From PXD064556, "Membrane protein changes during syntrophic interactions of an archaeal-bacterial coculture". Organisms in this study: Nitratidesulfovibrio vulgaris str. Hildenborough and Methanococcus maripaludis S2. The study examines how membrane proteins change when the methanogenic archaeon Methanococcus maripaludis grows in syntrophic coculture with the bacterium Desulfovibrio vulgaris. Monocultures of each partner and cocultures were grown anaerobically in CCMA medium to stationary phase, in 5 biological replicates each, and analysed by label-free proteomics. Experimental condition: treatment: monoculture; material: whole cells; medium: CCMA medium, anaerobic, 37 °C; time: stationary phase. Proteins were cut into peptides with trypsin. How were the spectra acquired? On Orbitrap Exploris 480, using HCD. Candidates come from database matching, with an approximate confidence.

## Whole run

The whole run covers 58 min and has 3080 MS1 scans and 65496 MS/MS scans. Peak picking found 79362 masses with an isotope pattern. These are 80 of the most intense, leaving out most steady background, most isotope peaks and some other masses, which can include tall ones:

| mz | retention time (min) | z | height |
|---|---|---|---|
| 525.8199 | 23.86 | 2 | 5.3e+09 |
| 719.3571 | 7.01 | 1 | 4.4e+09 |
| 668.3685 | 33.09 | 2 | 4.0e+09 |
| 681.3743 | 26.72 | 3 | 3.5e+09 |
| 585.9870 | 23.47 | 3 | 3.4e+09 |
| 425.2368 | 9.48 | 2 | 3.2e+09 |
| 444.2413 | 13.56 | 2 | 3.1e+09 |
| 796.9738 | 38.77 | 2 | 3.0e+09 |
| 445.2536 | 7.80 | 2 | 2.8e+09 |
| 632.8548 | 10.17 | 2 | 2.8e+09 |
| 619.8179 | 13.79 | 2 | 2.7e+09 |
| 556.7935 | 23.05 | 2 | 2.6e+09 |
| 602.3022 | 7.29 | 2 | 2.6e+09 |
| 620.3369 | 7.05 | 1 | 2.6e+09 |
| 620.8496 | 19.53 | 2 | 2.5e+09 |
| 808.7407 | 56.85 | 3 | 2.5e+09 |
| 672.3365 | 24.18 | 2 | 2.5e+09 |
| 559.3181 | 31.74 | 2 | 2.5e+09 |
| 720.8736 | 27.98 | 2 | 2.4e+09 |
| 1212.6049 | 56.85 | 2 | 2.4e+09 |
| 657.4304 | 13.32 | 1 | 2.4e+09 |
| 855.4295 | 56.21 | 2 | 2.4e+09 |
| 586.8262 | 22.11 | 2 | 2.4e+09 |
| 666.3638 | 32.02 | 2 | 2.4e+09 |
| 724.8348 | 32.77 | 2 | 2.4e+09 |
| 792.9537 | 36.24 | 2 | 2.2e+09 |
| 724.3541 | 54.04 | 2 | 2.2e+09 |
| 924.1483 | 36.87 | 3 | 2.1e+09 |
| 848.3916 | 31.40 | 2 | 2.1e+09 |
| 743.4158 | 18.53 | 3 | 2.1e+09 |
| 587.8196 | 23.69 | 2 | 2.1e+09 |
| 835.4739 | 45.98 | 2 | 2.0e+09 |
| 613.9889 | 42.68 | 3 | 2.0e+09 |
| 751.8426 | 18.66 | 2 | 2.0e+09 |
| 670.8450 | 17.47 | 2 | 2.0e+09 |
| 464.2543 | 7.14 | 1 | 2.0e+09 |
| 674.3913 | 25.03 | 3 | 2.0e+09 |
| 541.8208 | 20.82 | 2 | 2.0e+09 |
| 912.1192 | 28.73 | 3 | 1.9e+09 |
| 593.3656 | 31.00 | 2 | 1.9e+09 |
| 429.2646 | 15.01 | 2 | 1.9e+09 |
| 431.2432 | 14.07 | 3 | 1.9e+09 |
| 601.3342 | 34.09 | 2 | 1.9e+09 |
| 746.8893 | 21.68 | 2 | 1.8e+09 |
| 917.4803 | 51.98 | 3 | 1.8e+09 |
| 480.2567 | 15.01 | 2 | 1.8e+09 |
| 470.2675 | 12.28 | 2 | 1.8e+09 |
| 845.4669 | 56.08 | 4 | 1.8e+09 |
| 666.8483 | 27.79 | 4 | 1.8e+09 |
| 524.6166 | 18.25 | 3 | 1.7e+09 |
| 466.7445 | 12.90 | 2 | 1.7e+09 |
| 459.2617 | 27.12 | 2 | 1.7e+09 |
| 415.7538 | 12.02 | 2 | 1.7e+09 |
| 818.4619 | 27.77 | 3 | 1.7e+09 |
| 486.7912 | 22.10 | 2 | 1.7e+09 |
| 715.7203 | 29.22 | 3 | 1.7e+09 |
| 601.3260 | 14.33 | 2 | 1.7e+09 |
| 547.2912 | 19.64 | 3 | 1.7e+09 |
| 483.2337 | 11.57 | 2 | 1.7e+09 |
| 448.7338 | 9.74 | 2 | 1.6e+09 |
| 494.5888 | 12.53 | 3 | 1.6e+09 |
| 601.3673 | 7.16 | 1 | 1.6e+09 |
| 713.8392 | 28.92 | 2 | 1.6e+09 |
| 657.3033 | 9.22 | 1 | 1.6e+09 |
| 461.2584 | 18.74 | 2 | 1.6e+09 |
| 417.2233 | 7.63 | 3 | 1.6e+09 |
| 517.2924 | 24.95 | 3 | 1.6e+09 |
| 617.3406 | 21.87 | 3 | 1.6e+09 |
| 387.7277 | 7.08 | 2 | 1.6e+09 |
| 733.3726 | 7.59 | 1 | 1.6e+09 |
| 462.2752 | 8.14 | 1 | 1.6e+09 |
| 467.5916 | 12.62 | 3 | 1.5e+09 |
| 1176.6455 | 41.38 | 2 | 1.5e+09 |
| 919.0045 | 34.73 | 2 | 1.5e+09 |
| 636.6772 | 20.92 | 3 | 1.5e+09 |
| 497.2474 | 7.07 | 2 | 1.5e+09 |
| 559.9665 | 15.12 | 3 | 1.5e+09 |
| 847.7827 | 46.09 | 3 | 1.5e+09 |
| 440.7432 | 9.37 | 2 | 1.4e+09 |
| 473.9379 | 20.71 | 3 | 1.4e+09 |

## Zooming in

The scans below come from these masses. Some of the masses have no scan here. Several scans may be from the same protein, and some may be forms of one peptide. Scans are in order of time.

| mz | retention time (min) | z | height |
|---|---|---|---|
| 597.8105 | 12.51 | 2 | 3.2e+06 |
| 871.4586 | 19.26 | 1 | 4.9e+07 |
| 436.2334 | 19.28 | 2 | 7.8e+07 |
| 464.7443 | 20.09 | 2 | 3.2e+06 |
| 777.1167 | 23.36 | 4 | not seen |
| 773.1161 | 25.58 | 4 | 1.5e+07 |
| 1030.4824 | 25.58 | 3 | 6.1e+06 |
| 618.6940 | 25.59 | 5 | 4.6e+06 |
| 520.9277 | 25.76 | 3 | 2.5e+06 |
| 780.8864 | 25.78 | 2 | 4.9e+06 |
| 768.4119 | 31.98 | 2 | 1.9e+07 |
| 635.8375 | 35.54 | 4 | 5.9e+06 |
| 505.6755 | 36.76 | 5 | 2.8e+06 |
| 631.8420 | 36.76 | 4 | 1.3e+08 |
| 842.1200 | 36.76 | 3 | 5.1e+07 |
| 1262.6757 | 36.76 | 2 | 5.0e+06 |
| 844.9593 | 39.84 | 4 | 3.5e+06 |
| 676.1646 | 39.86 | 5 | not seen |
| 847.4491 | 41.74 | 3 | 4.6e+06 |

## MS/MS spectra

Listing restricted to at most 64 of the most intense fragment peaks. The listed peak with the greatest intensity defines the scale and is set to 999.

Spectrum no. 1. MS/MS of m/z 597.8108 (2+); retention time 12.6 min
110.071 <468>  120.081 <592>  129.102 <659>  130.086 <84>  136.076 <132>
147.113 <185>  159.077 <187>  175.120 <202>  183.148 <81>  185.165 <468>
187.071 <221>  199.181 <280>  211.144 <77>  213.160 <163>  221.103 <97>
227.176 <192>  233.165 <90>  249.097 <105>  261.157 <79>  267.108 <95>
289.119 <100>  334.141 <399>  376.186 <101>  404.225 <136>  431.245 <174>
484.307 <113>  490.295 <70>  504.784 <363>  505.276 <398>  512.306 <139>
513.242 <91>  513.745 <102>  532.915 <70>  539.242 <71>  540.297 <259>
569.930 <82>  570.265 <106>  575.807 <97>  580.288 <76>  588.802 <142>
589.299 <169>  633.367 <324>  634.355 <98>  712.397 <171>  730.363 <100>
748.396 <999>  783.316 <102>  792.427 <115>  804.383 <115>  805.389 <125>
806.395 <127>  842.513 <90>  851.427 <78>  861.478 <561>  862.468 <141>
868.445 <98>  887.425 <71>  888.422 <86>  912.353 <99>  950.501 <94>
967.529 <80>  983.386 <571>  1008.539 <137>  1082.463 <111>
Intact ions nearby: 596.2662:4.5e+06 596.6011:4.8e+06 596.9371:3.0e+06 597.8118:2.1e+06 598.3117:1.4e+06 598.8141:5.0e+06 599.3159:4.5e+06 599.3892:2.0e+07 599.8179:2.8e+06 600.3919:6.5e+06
Peptide candidates:
- DAFIDKTQTR (confidence 0.99)
Peak annotations:
175.120  y1
404.225  y3
505.276  y4
633.367  y5
748.396  y6
861.478  y7
431.245  y7++
1008.539  y8
504.784  y8++
540.297  y9++
187.071  b2
334.141  b3
159.077  a2
588.802  precursor-H2O++
589.299  precursor-NH3++
376.186  internal FID
120.081  imm(F)

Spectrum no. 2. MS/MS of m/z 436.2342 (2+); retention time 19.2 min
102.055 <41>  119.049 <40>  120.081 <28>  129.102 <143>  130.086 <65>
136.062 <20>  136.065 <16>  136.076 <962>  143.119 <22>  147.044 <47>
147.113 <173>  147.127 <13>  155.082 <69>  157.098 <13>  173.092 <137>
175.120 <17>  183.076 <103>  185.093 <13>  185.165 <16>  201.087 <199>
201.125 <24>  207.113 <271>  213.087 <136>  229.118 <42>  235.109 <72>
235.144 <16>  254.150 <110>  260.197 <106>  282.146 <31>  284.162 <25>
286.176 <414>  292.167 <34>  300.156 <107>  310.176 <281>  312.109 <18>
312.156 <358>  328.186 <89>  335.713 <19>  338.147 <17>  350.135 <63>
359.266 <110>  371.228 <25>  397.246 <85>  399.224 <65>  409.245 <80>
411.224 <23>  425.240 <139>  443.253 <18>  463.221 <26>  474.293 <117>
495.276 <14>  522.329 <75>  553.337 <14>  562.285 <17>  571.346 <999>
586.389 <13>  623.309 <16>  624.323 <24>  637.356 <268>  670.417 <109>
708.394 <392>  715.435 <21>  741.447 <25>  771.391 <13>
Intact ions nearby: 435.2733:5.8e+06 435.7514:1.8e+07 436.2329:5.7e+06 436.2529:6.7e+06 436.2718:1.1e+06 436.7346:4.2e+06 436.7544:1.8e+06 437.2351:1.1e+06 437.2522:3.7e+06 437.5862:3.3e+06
Peptide candidates:
- YADLVYK (confidence 0.99)
Peak annotations:
147.113  y1
310.176  y2
409.245  y3
522.329  y4
637.356  y5
708.394  y6
235.109  b2
350.135  b3
463.221  b4
562.285  b5
129.102  y1-H2O
130.086  y1-NH3
292.167  y2-H2O
207.113  a2
328.186  internal DLV
399.224  internal ADLV
136.076  imm(Y)
Likely interfering peptide: EAVPDVIK [z=2] - b2 201.087, y2 260.197, b3 300.156, y3 359.266, y4 474.293, y5 571.346, y6 670.417, y7 741.447

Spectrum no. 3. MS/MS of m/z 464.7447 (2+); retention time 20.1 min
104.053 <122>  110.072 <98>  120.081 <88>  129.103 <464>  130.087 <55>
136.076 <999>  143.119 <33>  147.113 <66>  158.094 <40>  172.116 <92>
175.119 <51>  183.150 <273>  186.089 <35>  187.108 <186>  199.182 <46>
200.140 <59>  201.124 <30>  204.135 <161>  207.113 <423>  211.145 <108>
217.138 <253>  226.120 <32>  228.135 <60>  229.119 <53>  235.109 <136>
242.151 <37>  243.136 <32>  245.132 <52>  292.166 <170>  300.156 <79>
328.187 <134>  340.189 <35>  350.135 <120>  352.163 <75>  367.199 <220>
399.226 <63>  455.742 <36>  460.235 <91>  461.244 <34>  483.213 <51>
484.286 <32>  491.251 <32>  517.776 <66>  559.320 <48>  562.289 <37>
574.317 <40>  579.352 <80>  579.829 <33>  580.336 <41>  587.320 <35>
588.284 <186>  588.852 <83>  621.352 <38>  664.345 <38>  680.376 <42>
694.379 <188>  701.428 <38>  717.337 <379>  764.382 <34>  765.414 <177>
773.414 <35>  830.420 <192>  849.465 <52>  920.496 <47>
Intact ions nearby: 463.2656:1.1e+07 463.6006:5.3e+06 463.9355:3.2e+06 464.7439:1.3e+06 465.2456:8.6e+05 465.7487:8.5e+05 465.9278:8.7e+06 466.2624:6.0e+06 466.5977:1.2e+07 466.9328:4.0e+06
Compared with scan 2, this peptide measures about 57.02 Da heavier. Recurring here: that scan's b2, b3 and b5. Shifted by that mass: scan 2's y1 to 204.135 (y2 here), y2 to 367.199 (y3 here), y4 to 579.352 (y5 here), y5 to 694.379 (y6 here), y6 to 765.414 (y7 here).
Peptide candidates:
- YADLVYKG (confidence 0.95)
Peak annotations:
204.135  y2
367.199  y3
579.352  y5
694.379  y6
765.414  y7
235.109  b2
350.135  b3
562.289  b5
187.108  y2-NH3
207.113  a2
455.742  precursor-H2O++
300.156  internal ADL
328.187  internal DLV
399.226  internal ADLV
491.251  internal DLVY
136.076  imm(Y)

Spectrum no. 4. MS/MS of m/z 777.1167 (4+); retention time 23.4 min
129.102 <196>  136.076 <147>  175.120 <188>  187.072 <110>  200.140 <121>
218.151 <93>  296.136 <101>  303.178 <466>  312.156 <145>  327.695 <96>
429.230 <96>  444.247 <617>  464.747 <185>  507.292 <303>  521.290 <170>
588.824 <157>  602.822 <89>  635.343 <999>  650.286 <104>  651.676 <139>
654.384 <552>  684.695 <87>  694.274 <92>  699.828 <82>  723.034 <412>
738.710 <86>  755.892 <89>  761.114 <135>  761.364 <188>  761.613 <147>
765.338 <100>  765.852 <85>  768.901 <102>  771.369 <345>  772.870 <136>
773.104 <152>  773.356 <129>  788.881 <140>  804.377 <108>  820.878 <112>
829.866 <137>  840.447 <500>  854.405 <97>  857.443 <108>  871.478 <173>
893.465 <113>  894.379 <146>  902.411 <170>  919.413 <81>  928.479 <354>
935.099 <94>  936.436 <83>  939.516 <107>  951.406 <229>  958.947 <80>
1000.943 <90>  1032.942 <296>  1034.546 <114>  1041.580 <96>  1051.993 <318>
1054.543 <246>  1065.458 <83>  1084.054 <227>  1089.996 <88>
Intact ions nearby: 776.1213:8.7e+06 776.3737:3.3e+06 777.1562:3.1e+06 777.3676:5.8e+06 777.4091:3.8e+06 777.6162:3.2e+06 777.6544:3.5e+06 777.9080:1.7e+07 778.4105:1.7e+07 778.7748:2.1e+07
Peptide candidates:
- IAGRESKDAIYNEEMVSFENKEM(ox)DQR (confidence 0.99)
Peak annotations:
175.120  y1
303.178  y2
694.274  y5
936.436  y7
1065.458  y8
650.286  y10++
699.828  y11++
765.338  y12++
829.866  y13++
894.379  y14++
951.406  y15++
1032.942  y16++
857.443  b8
429.230  b8++
928.479  b9
464.747  b9++
1041.580  b10
521.290  b10++
602.822  b11++
788.881  b14++
854.405  b15++
935.099  b24+++
804.377  y6-H2O
919.413  y15-CH4SO++
1000.943  y16-CH4SO++
761.114  precursor-CH4SO++++
772.870  precursor-NH3++++
136.076  imm(Y)
761.364  precursor-CH4SO++++ isotope
761.613  precursor-CH4SO++++ 2nd isotope
Likely interfering peptide: TGHVM(ox)YVKDQVGKPLDAPVDVGEPIPEAK [z=4] - y2 218.151, b3 296.136, y4 444.247, y6 654.384, y8 840.447, y9 939.516, y10 1054.543

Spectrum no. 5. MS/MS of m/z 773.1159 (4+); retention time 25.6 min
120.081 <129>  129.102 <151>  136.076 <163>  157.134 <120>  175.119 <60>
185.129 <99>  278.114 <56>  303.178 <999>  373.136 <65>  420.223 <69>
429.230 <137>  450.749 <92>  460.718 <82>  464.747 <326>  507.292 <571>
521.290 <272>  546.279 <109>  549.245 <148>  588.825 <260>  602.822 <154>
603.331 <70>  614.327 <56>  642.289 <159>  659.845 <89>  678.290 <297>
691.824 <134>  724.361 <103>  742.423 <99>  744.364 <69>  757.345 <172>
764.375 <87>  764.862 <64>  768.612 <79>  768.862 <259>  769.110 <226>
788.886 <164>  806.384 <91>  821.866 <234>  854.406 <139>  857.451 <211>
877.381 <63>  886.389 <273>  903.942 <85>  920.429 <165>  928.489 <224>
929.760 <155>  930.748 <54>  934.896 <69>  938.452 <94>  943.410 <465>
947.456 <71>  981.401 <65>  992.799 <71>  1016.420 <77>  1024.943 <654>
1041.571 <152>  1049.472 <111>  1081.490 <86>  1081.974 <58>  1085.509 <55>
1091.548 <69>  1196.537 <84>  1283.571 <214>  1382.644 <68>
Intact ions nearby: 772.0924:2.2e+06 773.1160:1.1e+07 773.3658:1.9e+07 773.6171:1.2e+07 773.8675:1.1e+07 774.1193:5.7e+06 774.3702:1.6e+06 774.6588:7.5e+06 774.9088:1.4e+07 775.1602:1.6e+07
Compared with scan 4, this peptide measures about 16.00 Da lighter. Shared peaks include that scan's b9++, b10, b10++, b11++, b14++, b15++, y1 and y2. Shifted by that mass, divided by the ion's charge: scan 4's b24+++ to 929.760, y7 to 920.429, y8 to 1049.472, y10++ to 642.289, y11++ to 691.824.
Peptide candidates:
- IAGRESKDAIYNEEMVSFENKEMDQR (confidence 0.99)
Peak annotations:
175.119  y1
303.178  y2
549.245  y4
678.290  y5
806.384  y6
920.429  y7
460.718  y7++
1049.472  y8
1196.537  y9
1283.571  y10
642.289  y10++
1382.644  y11
691.824  y11++
757.345  y12++
821.866  y13++
886.389  y14++
943.410  y15++
1024.943  y16++
1081.490  y17++
992.799  y25+++
185.129  b2
614.327  b6
742.423  b7
857.451  b8
429.230  b8++
928.489  b9
464.747  b9++
1041.571  b10
521.290  b10++
602.822  b11++
659.845  b12++
724.361  b13++
788.886  b14++
854.406  b15++
903.942  b16++
947.456  b17++
1085.509  b19++
929.760  b24+++
877.381  y14-H2O++
934.896  y15-NH3++
1016.420  y16-NH3++
420.223  b8-H2O++
938.452  b17-H2O++
157.134  a2
768.612  precursor-H2O++++
768.862  precursor-NH3++++
278.114  internal YN
373.136  internal NEE
120.081  imm(F)
136.076  imm(Y)
769.110  precursor-NH3++++ isotope

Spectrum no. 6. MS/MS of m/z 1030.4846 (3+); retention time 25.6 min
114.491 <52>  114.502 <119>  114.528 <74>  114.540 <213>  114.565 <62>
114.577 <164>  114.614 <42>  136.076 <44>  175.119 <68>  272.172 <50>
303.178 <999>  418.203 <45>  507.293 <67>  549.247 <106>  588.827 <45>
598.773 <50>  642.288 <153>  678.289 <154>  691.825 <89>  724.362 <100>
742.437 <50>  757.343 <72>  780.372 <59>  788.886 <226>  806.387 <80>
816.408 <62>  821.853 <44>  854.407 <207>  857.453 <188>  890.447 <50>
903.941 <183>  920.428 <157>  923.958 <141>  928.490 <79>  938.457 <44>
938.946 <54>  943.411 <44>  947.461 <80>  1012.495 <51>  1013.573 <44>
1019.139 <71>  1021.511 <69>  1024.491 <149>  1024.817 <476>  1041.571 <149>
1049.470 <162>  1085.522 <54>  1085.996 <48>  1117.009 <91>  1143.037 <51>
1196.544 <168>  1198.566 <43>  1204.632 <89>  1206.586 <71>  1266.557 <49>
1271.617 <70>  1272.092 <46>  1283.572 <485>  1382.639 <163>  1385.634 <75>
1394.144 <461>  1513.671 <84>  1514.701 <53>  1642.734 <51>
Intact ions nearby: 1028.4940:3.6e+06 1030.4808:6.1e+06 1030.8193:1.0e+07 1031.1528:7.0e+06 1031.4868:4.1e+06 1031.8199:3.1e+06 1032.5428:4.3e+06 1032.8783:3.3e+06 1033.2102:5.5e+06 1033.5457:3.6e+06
The same neutral mass as scan 5, at another charge and at about the same time. Recurring here: that scan's y9, y10, y10++, y11, y11++, y12++, y13++ and y15++.
Peptide candidates:
- IAGRESKDAIYNEEMVSFENKEMDQR (confidence 0.99)
Peak annotations:
175.119  y1
303.178  y2
418.203  y3
549.247  y4
678.289  y5
806.387  y6
920.428  y7
1049.470  y8
1196.544  y9
598.773  y9++
1283.572  y10
642.288  y10++
1382.639  y11
691.825  y11++
1513.671  y12
757.343  y12++
1642.734  y13
821.853  y13++
943.411  y15++
1117.009  y18++
857.453  b8
928.490  b9
1041.571  b10
1204.632  b11
724.362  b13++
788.886  b14++
854.407  b15++
903.941  b16++
947.461  b17++
1085.522  b19++
1206.586  b21++
1394.144  b24++
1266.557  y10-NH3
780.372  b14-NH3++
938.457  b17-H2O++
938.946  b17-NH3++
1385.634  b24-NH3++
1013.573  a10
1024.491  precursor-H2O+++
1024.817  precursor-NH3+++
136.076  imm(Y)

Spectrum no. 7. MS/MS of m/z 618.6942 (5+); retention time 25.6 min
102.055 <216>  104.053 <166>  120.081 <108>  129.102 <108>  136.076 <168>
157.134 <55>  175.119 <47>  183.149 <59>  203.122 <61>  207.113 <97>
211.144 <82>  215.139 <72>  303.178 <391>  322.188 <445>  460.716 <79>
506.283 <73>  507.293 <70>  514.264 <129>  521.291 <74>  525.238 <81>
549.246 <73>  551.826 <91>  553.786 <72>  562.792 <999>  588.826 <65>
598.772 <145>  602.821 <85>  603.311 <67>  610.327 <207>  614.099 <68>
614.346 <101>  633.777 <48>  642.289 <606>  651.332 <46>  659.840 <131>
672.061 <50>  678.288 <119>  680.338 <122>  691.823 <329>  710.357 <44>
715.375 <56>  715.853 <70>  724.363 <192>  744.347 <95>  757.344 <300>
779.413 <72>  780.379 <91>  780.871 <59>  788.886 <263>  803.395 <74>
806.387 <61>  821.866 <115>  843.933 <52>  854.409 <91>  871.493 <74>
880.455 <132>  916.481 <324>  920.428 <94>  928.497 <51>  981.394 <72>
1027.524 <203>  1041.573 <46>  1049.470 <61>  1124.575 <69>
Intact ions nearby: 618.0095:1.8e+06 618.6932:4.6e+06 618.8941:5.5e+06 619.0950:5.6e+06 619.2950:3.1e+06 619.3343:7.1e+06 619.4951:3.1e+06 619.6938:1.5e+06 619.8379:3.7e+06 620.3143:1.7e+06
Same neutral mass as scan 5, at another charge and at about the same time. Recurring here: that scan's y6, y7, y7++, y8, y10++, y11++, y12++ and y13++.
Peptide candidates:
- IAGRESKDAIYNEEMVSFENKEMDQR (confidence 0.99)
Peak annotations:
175.119  y1
303.178  y2
549.246  y4
678.288  y5
806.387  y6
920.428  y7
460.716  y7++
1049.470  y8
525.238  y8++
598.772  y9++
642.289  y10++
691.823  y11++
757.344  y12++
821.866  y13++
1041.573  b10
521.291  b10++
602.821  b11++
659.840  b12++
724.363  b13++
788.886  b14++
854.409  b15++
633.777  y10-NH3++
651.332  b12-NH3++
715.853  b13-NH3++
780.379  b14-NH3++
157.134  a2
102.055  imm(E)
104.053  imm(M)
120.081  imm(F)
136.076  imm(Y)
Likely interfering peptide: IPFTVKDDFR [z=2] - b2 211.144, y2 322.188, y5 680.338, y7 880.455, b8 916.481, y8 1027.524, y9 1124.575

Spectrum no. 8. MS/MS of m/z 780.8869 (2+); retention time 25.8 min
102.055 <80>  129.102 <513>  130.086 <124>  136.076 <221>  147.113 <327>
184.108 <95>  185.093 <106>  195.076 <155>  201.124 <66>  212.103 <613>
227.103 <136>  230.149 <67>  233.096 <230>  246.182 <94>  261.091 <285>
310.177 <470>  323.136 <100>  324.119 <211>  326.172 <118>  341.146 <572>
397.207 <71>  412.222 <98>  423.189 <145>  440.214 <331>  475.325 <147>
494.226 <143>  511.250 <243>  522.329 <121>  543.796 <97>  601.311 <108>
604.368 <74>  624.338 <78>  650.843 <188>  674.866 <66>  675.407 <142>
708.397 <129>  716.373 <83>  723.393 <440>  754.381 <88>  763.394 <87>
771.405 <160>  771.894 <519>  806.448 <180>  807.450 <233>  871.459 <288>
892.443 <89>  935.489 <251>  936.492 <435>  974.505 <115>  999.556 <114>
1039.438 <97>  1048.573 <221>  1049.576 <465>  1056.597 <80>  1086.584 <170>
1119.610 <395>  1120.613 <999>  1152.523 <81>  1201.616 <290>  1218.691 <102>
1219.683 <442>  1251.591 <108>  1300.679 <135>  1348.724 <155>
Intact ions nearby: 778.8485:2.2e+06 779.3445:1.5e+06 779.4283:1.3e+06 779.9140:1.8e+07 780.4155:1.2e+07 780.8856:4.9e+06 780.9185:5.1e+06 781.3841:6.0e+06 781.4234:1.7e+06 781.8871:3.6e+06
Relative to scan 2, this peptide measures about 689.31 Da heavier. Recurring here: that scan's y1, y2, y4 and y6. Moved by the same mass: that scan's b3 to 1039.438 (b9 here), b4 to 1152.523 (b10 here), b5 to 1251.591 (b11 here).
Peptide candidates:
- EMVDSKYADLVYK (confidence 0.99)
Peak annotations:
147.113  y1
310.177  y2
522.329  y4
708.397  y6
871.459  y7
999.556  y8
1086.584  y9
543.796  y9++
1201.616  y10
601.311  y10++
1300.679  y11
650.843  y11++
716.373  y12++
261.091  b2
1039.438  b9
1152.523  b10
1251.591  b11
129.102  y1-H2O
130.086  y1-NH3
102.055  a1
233.096  a2
494.226  internal DSKY
136.076  imm(Y)
Likely interfering peptide: NPEVALEMAETKVK [z=2] - b2 212.103, y2 246.182, b3 341.146, b4 440.214, y4 475.325, b5 511.250, y5 604.368, b6 624.338, y6 675.407, y7 806.448, y8 935.489, y9 1048.573, y10 1119.610

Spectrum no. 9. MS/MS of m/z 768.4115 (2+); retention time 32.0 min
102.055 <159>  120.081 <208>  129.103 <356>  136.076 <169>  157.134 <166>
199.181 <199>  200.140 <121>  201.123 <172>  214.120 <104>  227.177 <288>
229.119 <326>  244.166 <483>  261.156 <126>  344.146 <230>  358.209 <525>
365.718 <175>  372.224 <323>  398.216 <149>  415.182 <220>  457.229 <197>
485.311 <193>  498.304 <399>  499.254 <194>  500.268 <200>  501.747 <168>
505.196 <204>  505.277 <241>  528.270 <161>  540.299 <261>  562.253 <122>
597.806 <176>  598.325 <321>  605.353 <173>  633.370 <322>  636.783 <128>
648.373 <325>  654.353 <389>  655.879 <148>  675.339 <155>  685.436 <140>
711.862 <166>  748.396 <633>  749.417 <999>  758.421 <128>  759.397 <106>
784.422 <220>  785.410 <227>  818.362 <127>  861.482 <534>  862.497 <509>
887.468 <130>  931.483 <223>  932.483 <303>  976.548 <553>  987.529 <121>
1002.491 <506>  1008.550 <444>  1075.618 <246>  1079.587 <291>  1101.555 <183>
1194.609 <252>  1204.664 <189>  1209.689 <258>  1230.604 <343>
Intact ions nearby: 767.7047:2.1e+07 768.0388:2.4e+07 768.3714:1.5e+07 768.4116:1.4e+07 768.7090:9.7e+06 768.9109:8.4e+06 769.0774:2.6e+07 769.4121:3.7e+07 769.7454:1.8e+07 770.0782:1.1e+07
Relative to scan 1, the neutral mass is about 341.20 Da heavier. Recurring here: that scan's y4, y5, y6, y7, y8 and y9++. Moved by the same mass: scan 1's b2 to 528.270 (b5 here), b3 to 675.339 (b6 here).
Peptide candidates:
- LDLDAFIDKTQTR (confidence 0.99)
Peak annotations:
505.277  y4
633.370  y5
748.396  y6
861.482  y7
1008.550  y8
1079.587  y9
540.299  y9++
1194.609  y10
597.806  y10++
654.353  y11++
711.862  y12++
229.119  b2
457.229  b4
528.270  b5
675.339  b6
201.123  a2
759.397  precursor-H2O++
344.146  internal DLD
358.209  internal KTQ
415.182  internal DLDA
120.081  imm(F)
Likely interfering peptide: ALKANPYEDVEVNITYIGAPK [z=3] - y2 244.166, y4 372.224, y5 485.311, b5 498.304, y6 648.373, y7 749.417, b7 758.421, b8 887.468, y9 976.548, b9 1002.491, y10 1075.618, b10 1101.555, y11 1204.664, b11 1230.604

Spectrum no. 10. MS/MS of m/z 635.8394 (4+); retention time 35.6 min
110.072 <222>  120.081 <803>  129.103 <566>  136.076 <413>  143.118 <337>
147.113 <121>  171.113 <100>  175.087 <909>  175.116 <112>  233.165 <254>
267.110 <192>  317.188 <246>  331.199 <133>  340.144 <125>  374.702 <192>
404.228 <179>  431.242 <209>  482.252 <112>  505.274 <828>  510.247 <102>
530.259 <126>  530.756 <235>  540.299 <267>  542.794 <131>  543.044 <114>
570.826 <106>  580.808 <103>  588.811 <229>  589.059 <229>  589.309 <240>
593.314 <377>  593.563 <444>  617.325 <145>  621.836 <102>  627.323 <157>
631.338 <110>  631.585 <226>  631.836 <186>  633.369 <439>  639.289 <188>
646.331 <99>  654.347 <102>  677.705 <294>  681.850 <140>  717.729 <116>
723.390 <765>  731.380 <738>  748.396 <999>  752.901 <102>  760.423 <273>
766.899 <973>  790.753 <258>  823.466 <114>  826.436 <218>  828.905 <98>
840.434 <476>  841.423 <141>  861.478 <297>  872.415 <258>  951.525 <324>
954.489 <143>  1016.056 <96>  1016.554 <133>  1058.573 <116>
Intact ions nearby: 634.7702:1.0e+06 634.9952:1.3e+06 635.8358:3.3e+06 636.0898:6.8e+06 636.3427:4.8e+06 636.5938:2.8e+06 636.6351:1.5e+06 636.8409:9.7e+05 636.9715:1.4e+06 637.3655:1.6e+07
Peptide candidates:
- GLW(ox)HEPLRLDLDAFIDKTQTR (confidence 0.50)
- GLWH(ox)EPLRLDLDAFIDKTQTR (confidence 0.40)
Peak annotations (top candidate):
175.116  y1
404.228  y3
505.274  y4
633.369  y5
317.188  y5++
748.396  y6
374.702  y6++
861.478  y7
431.242  y7++
540.299  y9++
654.347  y11++
951.525  y16++
1016.056  y17++
677.705  y17+++
723.390  y18+++
542.794  y18++++
790.753  y19+++
593.314  y19++++
171.113  b2
510.247  b4
639.289  b5
617.325  b10++
731.380  b12++
766.899  b13++
840.434  b14++
954.489  b16++
588.811  y10-H2O++
143.118  a2
482.252  a4
631.338  precursor-H2O++++
631.585  precursor-NH3++++
267.110  internal HE
340.144  internal W(ox)H
110.072  imm(H)
120.081  imm(F)
543.044  y18++++ isotope
589.309  y10-H2O++ isotope
593.563  y19++++ isotope
631.836  precursor-NH3++++ isotope
1016.554  y17++ isotope

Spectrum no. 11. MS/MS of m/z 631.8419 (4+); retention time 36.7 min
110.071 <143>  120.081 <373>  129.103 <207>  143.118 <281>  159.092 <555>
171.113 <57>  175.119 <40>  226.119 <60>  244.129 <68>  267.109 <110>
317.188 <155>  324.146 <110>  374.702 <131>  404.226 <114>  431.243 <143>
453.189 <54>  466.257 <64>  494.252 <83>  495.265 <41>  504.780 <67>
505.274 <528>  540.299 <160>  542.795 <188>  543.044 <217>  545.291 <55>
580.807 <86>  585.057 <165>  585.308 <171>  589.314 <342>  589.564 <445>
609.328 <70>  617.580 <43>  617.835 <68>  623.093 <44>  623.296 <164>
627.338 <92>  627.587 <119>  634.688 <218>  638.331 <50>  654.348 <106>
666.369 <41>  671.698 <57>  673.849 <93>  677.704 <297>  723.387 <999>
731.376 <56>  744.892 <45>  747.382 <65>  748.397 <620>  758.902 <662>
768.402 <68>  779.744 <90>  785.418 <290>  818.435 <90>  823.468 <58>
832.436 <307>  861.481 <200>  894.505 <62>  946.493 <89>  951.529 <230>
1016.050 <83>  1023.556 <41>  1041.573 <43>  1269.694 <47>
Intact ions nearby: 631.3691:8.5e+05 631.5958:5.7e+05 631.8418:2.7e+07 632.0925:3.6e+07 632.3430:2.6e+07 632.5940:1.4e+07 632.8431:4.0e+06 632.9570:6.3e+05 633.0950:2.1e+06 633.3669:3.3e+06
Compared with scan 9, the neutral mass is about 988.53 Da heavier. Shared peaks include scan 9's y4, y6, y7, y9++ and y11++.
Peptide candidates:
- GLWHEPLRLDLDAFIDKTQTR (confidence 0.99)
Peak annotations:
175.119  y1
404.226  y3
505.274  y4
317.188  y5++
748.397  y6
374.702  y6++
861.481  y7
431.243  y7++
504.780  y8++
540.299  y9++
654.348  y11++
768.402  y13++
951.529  y16++
634.688  y16+++
1016.050  y17++
677.704  y17+++
542.795  y18++++
785.418  y19+++
589.314  y19++++
617.580  y20++++
171.113  b2
494.252  b4
623.296  b5
495.265  b8++
609.328  b10++
723.387  b12++
758.902  b13++
832.436  b14++
946.493  b16++
731.376  y6-NH3
143.118  a2
466.257  a4
627.338  precursor-H2O++++
627.587  precursor-NH3++++
244.129  internal DK
267.109  internal HE
324.146  internal WH
453.189  internal WHE
110.071  imm(H)
120.081  imm(F)
159.092  imm(W)
543.044  y18++++ isotope
589.564  y19++++ isotope
617.835  y20++++ isotope

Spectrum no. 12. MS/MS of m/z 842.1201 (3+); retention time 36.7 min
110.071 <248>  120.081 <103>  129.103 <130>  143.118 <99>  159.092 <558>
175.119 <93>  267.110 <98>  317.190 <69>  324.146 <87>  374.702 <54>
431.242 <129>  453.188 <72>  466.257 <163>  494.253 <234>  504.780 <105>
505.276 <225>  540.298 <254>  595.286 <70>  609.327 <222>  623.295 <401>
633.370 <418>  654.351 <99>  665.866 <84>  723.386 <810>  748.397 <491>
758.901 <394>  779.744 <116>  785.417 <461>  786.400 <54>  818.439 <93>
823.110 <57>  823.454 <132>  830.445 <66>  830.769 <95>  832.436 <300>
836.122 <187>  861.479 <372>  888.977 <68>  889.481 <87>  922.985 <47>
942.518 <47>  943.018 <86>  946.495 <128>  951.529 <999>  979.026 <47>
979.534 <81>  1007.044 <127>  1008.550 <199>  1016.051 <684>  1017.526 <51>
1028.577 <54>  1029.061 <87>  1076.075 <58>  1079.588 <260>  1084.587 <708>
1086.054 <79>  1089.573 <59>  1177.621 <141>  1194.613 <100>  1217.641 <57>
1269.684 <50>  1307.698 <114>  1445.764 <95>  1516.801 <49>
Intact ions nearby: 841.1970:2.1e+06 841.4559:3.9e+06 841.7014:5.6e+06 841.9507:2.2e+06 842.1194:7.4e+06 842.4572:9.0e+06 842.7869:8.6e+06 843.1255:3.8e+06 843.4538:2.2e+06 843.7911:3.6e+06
The same neutral mass as scan 11, at another charge and at about the same time. Recurring here: that scan's y7, y7++, y8++, y9++, y11++, y16++, y17++ and y19+++.
Peptide candidates:
- GLWHEPLRLDLDAFIDKTQTR (confidence 0.99)
Peak annotations:
175.119  y1
505.276  y4
633.370  y5
317.190  y5++
748.397  y6
374.702  y6++
861.479  y7
431.242  y7++
1008.550  y8
504.780  y8++
1079.588  y9
540.298  y9++
1194.613  y10
1307.698  y11
654.351  y11++
951.529  y16++
1016.051  y17++
1084.587  y18++
1177.621  y19++
785.417  y19+++
823.110  y20+++
494.253  b4
623.295  b5
1217.641  b10
609.327  b10++
665.866  b11++
1445.764  b12
723.386  b12++
1516.801  b13
758.901  b13++
832.436  b14++
888.977  b15++
946.495  b16++
942.518  y16-H2O++
943.018  y16-NH3++
1007.044  y17-H2O++
1076.075  y18-NH3++
143.118  a2
466.257  a4
836.122  precursor-H2O+++
267.110  internal HE
324.146  internal WH
453.188  internal WHE
110.071  imm(H)
120.081  imm(F)
159.092  imm(W)
889.481  b15++ isotope

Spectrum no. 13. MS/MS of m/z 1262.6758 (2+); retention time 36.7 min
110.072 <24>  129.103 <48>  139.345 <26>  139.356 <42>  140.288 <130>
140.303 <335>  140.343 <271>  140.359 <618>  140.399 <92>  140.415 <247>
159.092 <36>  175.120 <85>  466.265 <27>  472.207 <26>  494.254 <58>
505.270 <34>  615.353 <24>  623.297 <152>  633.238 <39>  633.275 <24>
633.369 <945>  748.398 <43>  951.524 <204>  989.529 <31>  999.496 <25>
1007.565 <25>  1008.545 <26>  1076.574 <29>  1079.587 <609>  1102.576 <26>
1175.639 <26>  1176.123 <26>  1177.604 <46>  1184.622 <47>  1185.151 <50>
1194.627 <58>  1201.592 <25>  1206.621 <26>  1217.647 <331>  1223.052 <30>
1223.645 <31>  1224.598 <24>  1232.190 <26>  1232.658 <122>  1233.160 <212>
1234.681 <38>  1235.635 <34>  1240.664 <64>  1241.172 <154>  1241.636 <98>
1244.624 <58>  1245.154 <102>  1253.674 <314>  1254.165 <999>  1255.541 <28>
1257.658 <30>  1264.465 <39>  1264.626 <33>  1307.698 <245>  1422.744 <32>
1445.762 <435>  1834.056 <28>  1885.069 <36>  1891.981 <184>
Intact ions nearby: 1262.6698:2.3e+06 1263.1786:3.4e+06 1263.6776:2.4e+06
The same neutral mass as scan 12, in a different charge state and at about the same time. Shared peaks include that scan's y4, y5, y6, y8, y9, y10, y11 and y16++.
Peptide candidates:
- GLWHEPLRLDLDAFIDKTQTR (confidence 0.99)
Peak annotations:
175.120  y1
505.270  y4
633.369  y5
748.398  y6
1008.545  y8
1079.587  y9
1194.627  y10
1307.698  y11
1422.744  y12
951.524  y16++
494.254  b4
623.297  b5
989.529  b8
1217.647  b10
1445.762  b12
1891.981  b16
615.353  y5-H2O
1253.674  precursor-H2O++
1254.165  precursor-NH3++
110.072  imm(H)
159.092  imm(W)

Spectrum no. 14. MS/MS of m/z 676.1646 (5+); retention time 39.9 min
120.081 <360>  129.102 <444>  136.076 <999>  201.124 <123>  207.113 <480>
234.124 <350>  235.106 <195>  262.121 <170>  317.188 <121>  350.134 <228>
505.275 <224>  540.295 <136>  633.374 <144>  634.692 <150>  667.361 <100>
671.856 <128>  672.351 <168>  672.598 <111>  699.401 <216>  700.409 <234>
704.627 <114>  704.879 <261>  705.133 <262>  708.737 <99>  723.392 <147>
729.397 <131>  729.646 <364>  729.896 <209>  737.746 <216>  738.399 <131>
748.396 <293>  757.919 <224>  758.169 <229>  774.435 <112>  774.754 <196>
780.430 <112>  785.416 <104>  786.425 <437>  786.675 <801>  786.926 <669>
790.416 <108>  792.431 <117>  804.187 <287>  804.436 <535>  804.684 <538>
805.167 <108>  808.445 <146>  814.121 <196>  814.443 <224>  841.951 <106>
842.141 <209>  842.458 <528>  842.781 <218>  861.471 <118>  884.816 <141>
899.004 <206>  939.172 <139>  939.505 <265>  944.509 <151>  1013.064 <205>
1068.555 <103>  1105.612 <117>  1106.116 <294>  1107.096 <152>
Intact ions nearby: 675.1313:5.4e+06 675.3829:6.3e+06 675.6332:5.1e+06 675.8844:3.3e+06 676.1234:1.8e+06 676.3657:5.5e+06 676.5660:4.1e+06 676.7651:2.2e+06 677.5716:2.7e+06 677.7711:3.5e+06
Against scan 11, the neutral mass is about 852.45 Da heavier. Shared peaks include scan 11's y4, y5++, y6, y7, y9++, y16+++ and y19+++.
Peptide candidates:
- YADLVYKGLWHEPLRLDLDAFIDKTQTR (confidence 0.90)
Peak annotations:
505.275  y4
633.374  y5
317.188  y5++
748.396  y6
861.471  y7
540.295  y9++
634.692  y16+++
723.392  y18+++
785.416  y19+++
884.816  y22+++
939.172  y23+++
235.106  b2
350.134  b3
790.416  b20+++
207.113  a2
120.081  imm(F)
136.076  imm(Y)
939.505  y23+++ isotope

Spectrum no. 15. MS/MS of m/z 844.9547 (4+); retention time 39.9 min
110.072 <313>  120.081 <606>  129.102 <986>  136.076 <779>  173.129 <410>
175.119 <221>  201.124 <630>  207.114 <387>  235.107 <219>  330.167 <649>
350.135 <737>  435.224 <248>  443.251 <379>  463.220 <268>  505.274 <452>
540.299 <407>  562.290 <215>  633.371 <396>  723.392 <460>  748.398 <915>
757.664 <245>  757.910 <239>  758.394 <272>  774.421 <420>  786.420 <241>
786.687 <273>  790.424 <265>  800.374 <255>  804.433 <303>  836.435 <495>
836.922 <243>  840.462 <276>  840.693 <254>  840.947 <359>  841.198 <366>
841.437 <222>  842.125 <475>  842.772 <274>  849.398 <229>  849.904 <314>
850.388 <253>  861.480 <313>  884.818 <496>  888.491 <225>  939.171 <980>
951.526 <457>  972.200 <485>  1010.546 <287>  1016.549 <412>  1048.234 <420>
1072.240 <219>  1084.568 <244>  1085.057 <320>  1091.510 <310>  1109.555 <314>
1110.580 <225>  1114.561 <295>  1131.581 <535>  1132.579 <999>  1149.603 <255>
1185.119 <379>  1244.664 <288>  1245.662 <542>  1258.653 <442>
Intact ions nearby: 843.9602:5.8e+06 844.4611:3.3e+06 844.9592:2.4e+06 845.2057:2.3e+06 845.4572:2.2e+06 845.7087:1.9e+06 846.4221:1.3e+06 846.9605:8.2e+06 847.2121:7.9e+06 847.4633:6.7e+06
The same neutral mass as scan 14, in a different charge state and at about the same time. Recurring here: that scan's y4, y5, y6, y7, y9++, y18+++, y22+++ and y23+++.
Peptide candidates:
- YADLVYKGLWHEPLRLDLDAFIDKTQTR (confidence 0.99)
Peak annotations:
175.119  y1
505.274  y4
633.371  y5
748.398  y6
861.480  y7
540.299  y9++
951.526  y16++
1084.568  y18++
723.392  y18+++
842.125  y21+++
884.818  y22+++
939.171  y23+++
972.200  y24+++
757.664  y25++++
1048.234  y26+++
786.420  y26++++
235.107  b2
350.135  b3
463.220  b4
562.290  b5
1149.603  b19++
1185.119  b20++
790.424  b20+++
1258.653  b21++
207.114  a2
435.224  a4
840.693  precursor-NH3++++
110.072  imm(H)
120.081  imm(F)
136.076  imm(Y)
757.910  y25++++ isotope
840.947  precursor-NH3++++ isotope
841.198  precursor-NH3++++ 2nd isotope

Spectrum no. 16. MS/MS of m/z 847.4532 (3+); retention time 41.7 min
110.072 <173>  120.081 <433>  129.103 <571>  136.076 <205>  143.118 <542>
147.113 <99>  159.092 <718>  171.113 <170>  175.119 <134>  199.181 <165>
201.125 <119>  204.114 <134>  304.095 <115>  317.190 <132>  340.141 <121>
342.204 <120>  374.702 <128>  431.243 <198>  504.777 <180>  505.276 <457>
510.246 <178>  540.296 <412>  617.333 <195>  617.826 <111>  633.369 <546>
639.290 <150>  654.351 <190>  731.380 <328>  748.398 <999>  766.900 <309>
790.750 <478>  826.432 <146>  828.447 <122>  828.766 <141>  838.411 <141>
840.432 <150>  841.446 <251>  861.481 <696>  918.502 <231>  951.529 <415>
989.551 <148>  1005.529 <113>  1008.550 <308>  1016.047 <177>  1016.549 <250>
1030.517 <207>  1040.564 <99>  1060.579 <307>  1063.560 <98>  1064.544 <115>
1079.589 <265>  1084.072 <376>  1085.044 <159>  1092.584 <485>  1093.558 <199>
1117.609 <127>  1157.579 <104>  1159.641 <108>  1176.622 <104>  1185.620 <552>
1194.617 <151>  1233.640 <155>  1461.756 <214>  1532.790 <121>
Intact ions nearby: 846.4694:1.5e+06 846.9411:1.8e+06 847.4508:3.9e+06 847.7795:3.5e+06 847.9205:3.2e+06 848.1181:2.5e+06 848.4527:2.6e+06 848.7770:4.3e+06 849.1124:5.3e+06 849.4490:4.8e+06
Relative to scan 11, this peptide measures about 16.00 Da heavier. The peaks in common include scan 11's y6++, y7, y7++, y8++, y9++, y11++, y16++ and y17++. Moved by the same mass, divided by the ion's charge: that scan's b4 to 510.246, b5 to 639.290, b12++ to 731.380, b13++ to 766.900, b14++ to 840.432.
Peptide candidates:
- GLWH(ox)EPLRLDLDAFIDKTQTR (confidence 0.80)
- GLW(ox)HEPLRLDLDAFIDKTQTR (confidence 0.05)
Peak annotations (top candidate):
175.119  y1
505.276  y4
633.369  y5
317.190  y5++
748.398  y6
374.702  y6++
861.481  y7
431.243  y7++
1008.550  y8
504.777  y8++
1079.589  y9
540.296  y9++
1194.617  y10
654.351  y11++
951.529  y16++
1016.047  y17++
1092.584  y18++
1185.620  y19++
790.750  y19+++
828.447  y20+++
171.113  b2
510.246  b4
639.290  b5
1005.529  b8
1233.640  b10
1461.756  b12
731.380  b12++
1532.790  b13
766.900  b13++
840.432  b14++
1084.072  y18-NH3++
143.118  a2
841.446  precursor-H2O+++
340.141  internal WH(ox)
342.204  internal LDL
110.072  imm(H)
120.081  imm(F)
159.092  imm(W)
1016.549  y17++ isotope

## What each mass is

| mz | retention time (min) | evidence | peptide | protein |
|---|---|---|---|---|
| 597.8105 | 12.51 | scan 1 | DAFIDKTQTR | argG |
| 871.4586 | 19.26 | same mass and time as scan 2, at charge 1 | YADLVYK | argG |
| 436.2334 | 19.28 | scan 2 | YADLVYK | argG |
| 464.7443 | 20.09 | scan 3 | YADLVYKG | argG |
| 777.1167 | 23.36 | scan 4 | IAGRESKDAIYNEEMVSFENKEM(ox)DQR | argG |
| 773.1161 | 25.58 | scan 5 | IAGRESKDAIYNEEMVSFENKEMDQR | argG |
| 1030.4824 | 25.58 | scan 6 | IAGRESKDAIYNEEMVSFENKEMDQR | argG |
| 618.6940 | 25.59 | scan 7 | IAGRESKDAIYNEEMVSFENKEMDQR | argG |
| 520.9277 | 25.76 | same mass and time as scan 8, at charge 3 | EMVDSKYADLVYK | argG |
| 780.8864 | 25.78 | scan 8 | EMVDSKYADLVYK | argG |
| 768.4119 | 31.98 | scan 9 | LDLDAFIDKTQTR | argG |
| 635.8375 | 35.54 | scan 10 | GLW(ox)HEPLRLDLDAFIDKTQTR (site uncertain) | argG |
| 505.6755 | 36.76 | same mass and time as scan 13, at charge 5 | GLWHEPLRLDLDAFIDKTQTR | argG |
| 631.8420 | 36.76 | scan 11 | GLWHEPLRLDLDAFIDKTQTR | argG |
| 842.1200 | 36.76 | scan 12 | GLWHEPLRLDLDAFIDKTQTR | argG |
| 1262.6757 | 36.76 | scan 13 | GLWHEPLRLDLDAFIDKTQTR | argG |
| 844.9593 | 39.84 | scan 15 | YADLVYKGLWHEPLRLDLDAFIDKTQTR | argG |
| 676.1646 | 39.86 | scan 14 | YADLVYKGLWHEPLRLDLDAFIDKTQTR | argG |
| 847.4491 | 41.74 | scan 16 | GLWH(ox)EPLRLDLDAFIDKTQTR (site uncertain) | argG |

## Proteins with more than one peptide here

- Scans 1, 2, 3, 4, 5, 6, 7, 8, 9, 10, 11, 12, 13, 14, 15 and 16: 8 peptides of Argininosuccinate synthase (argG, P61527). These scans cover residues 301-334 and 350-375 of its 397 residues.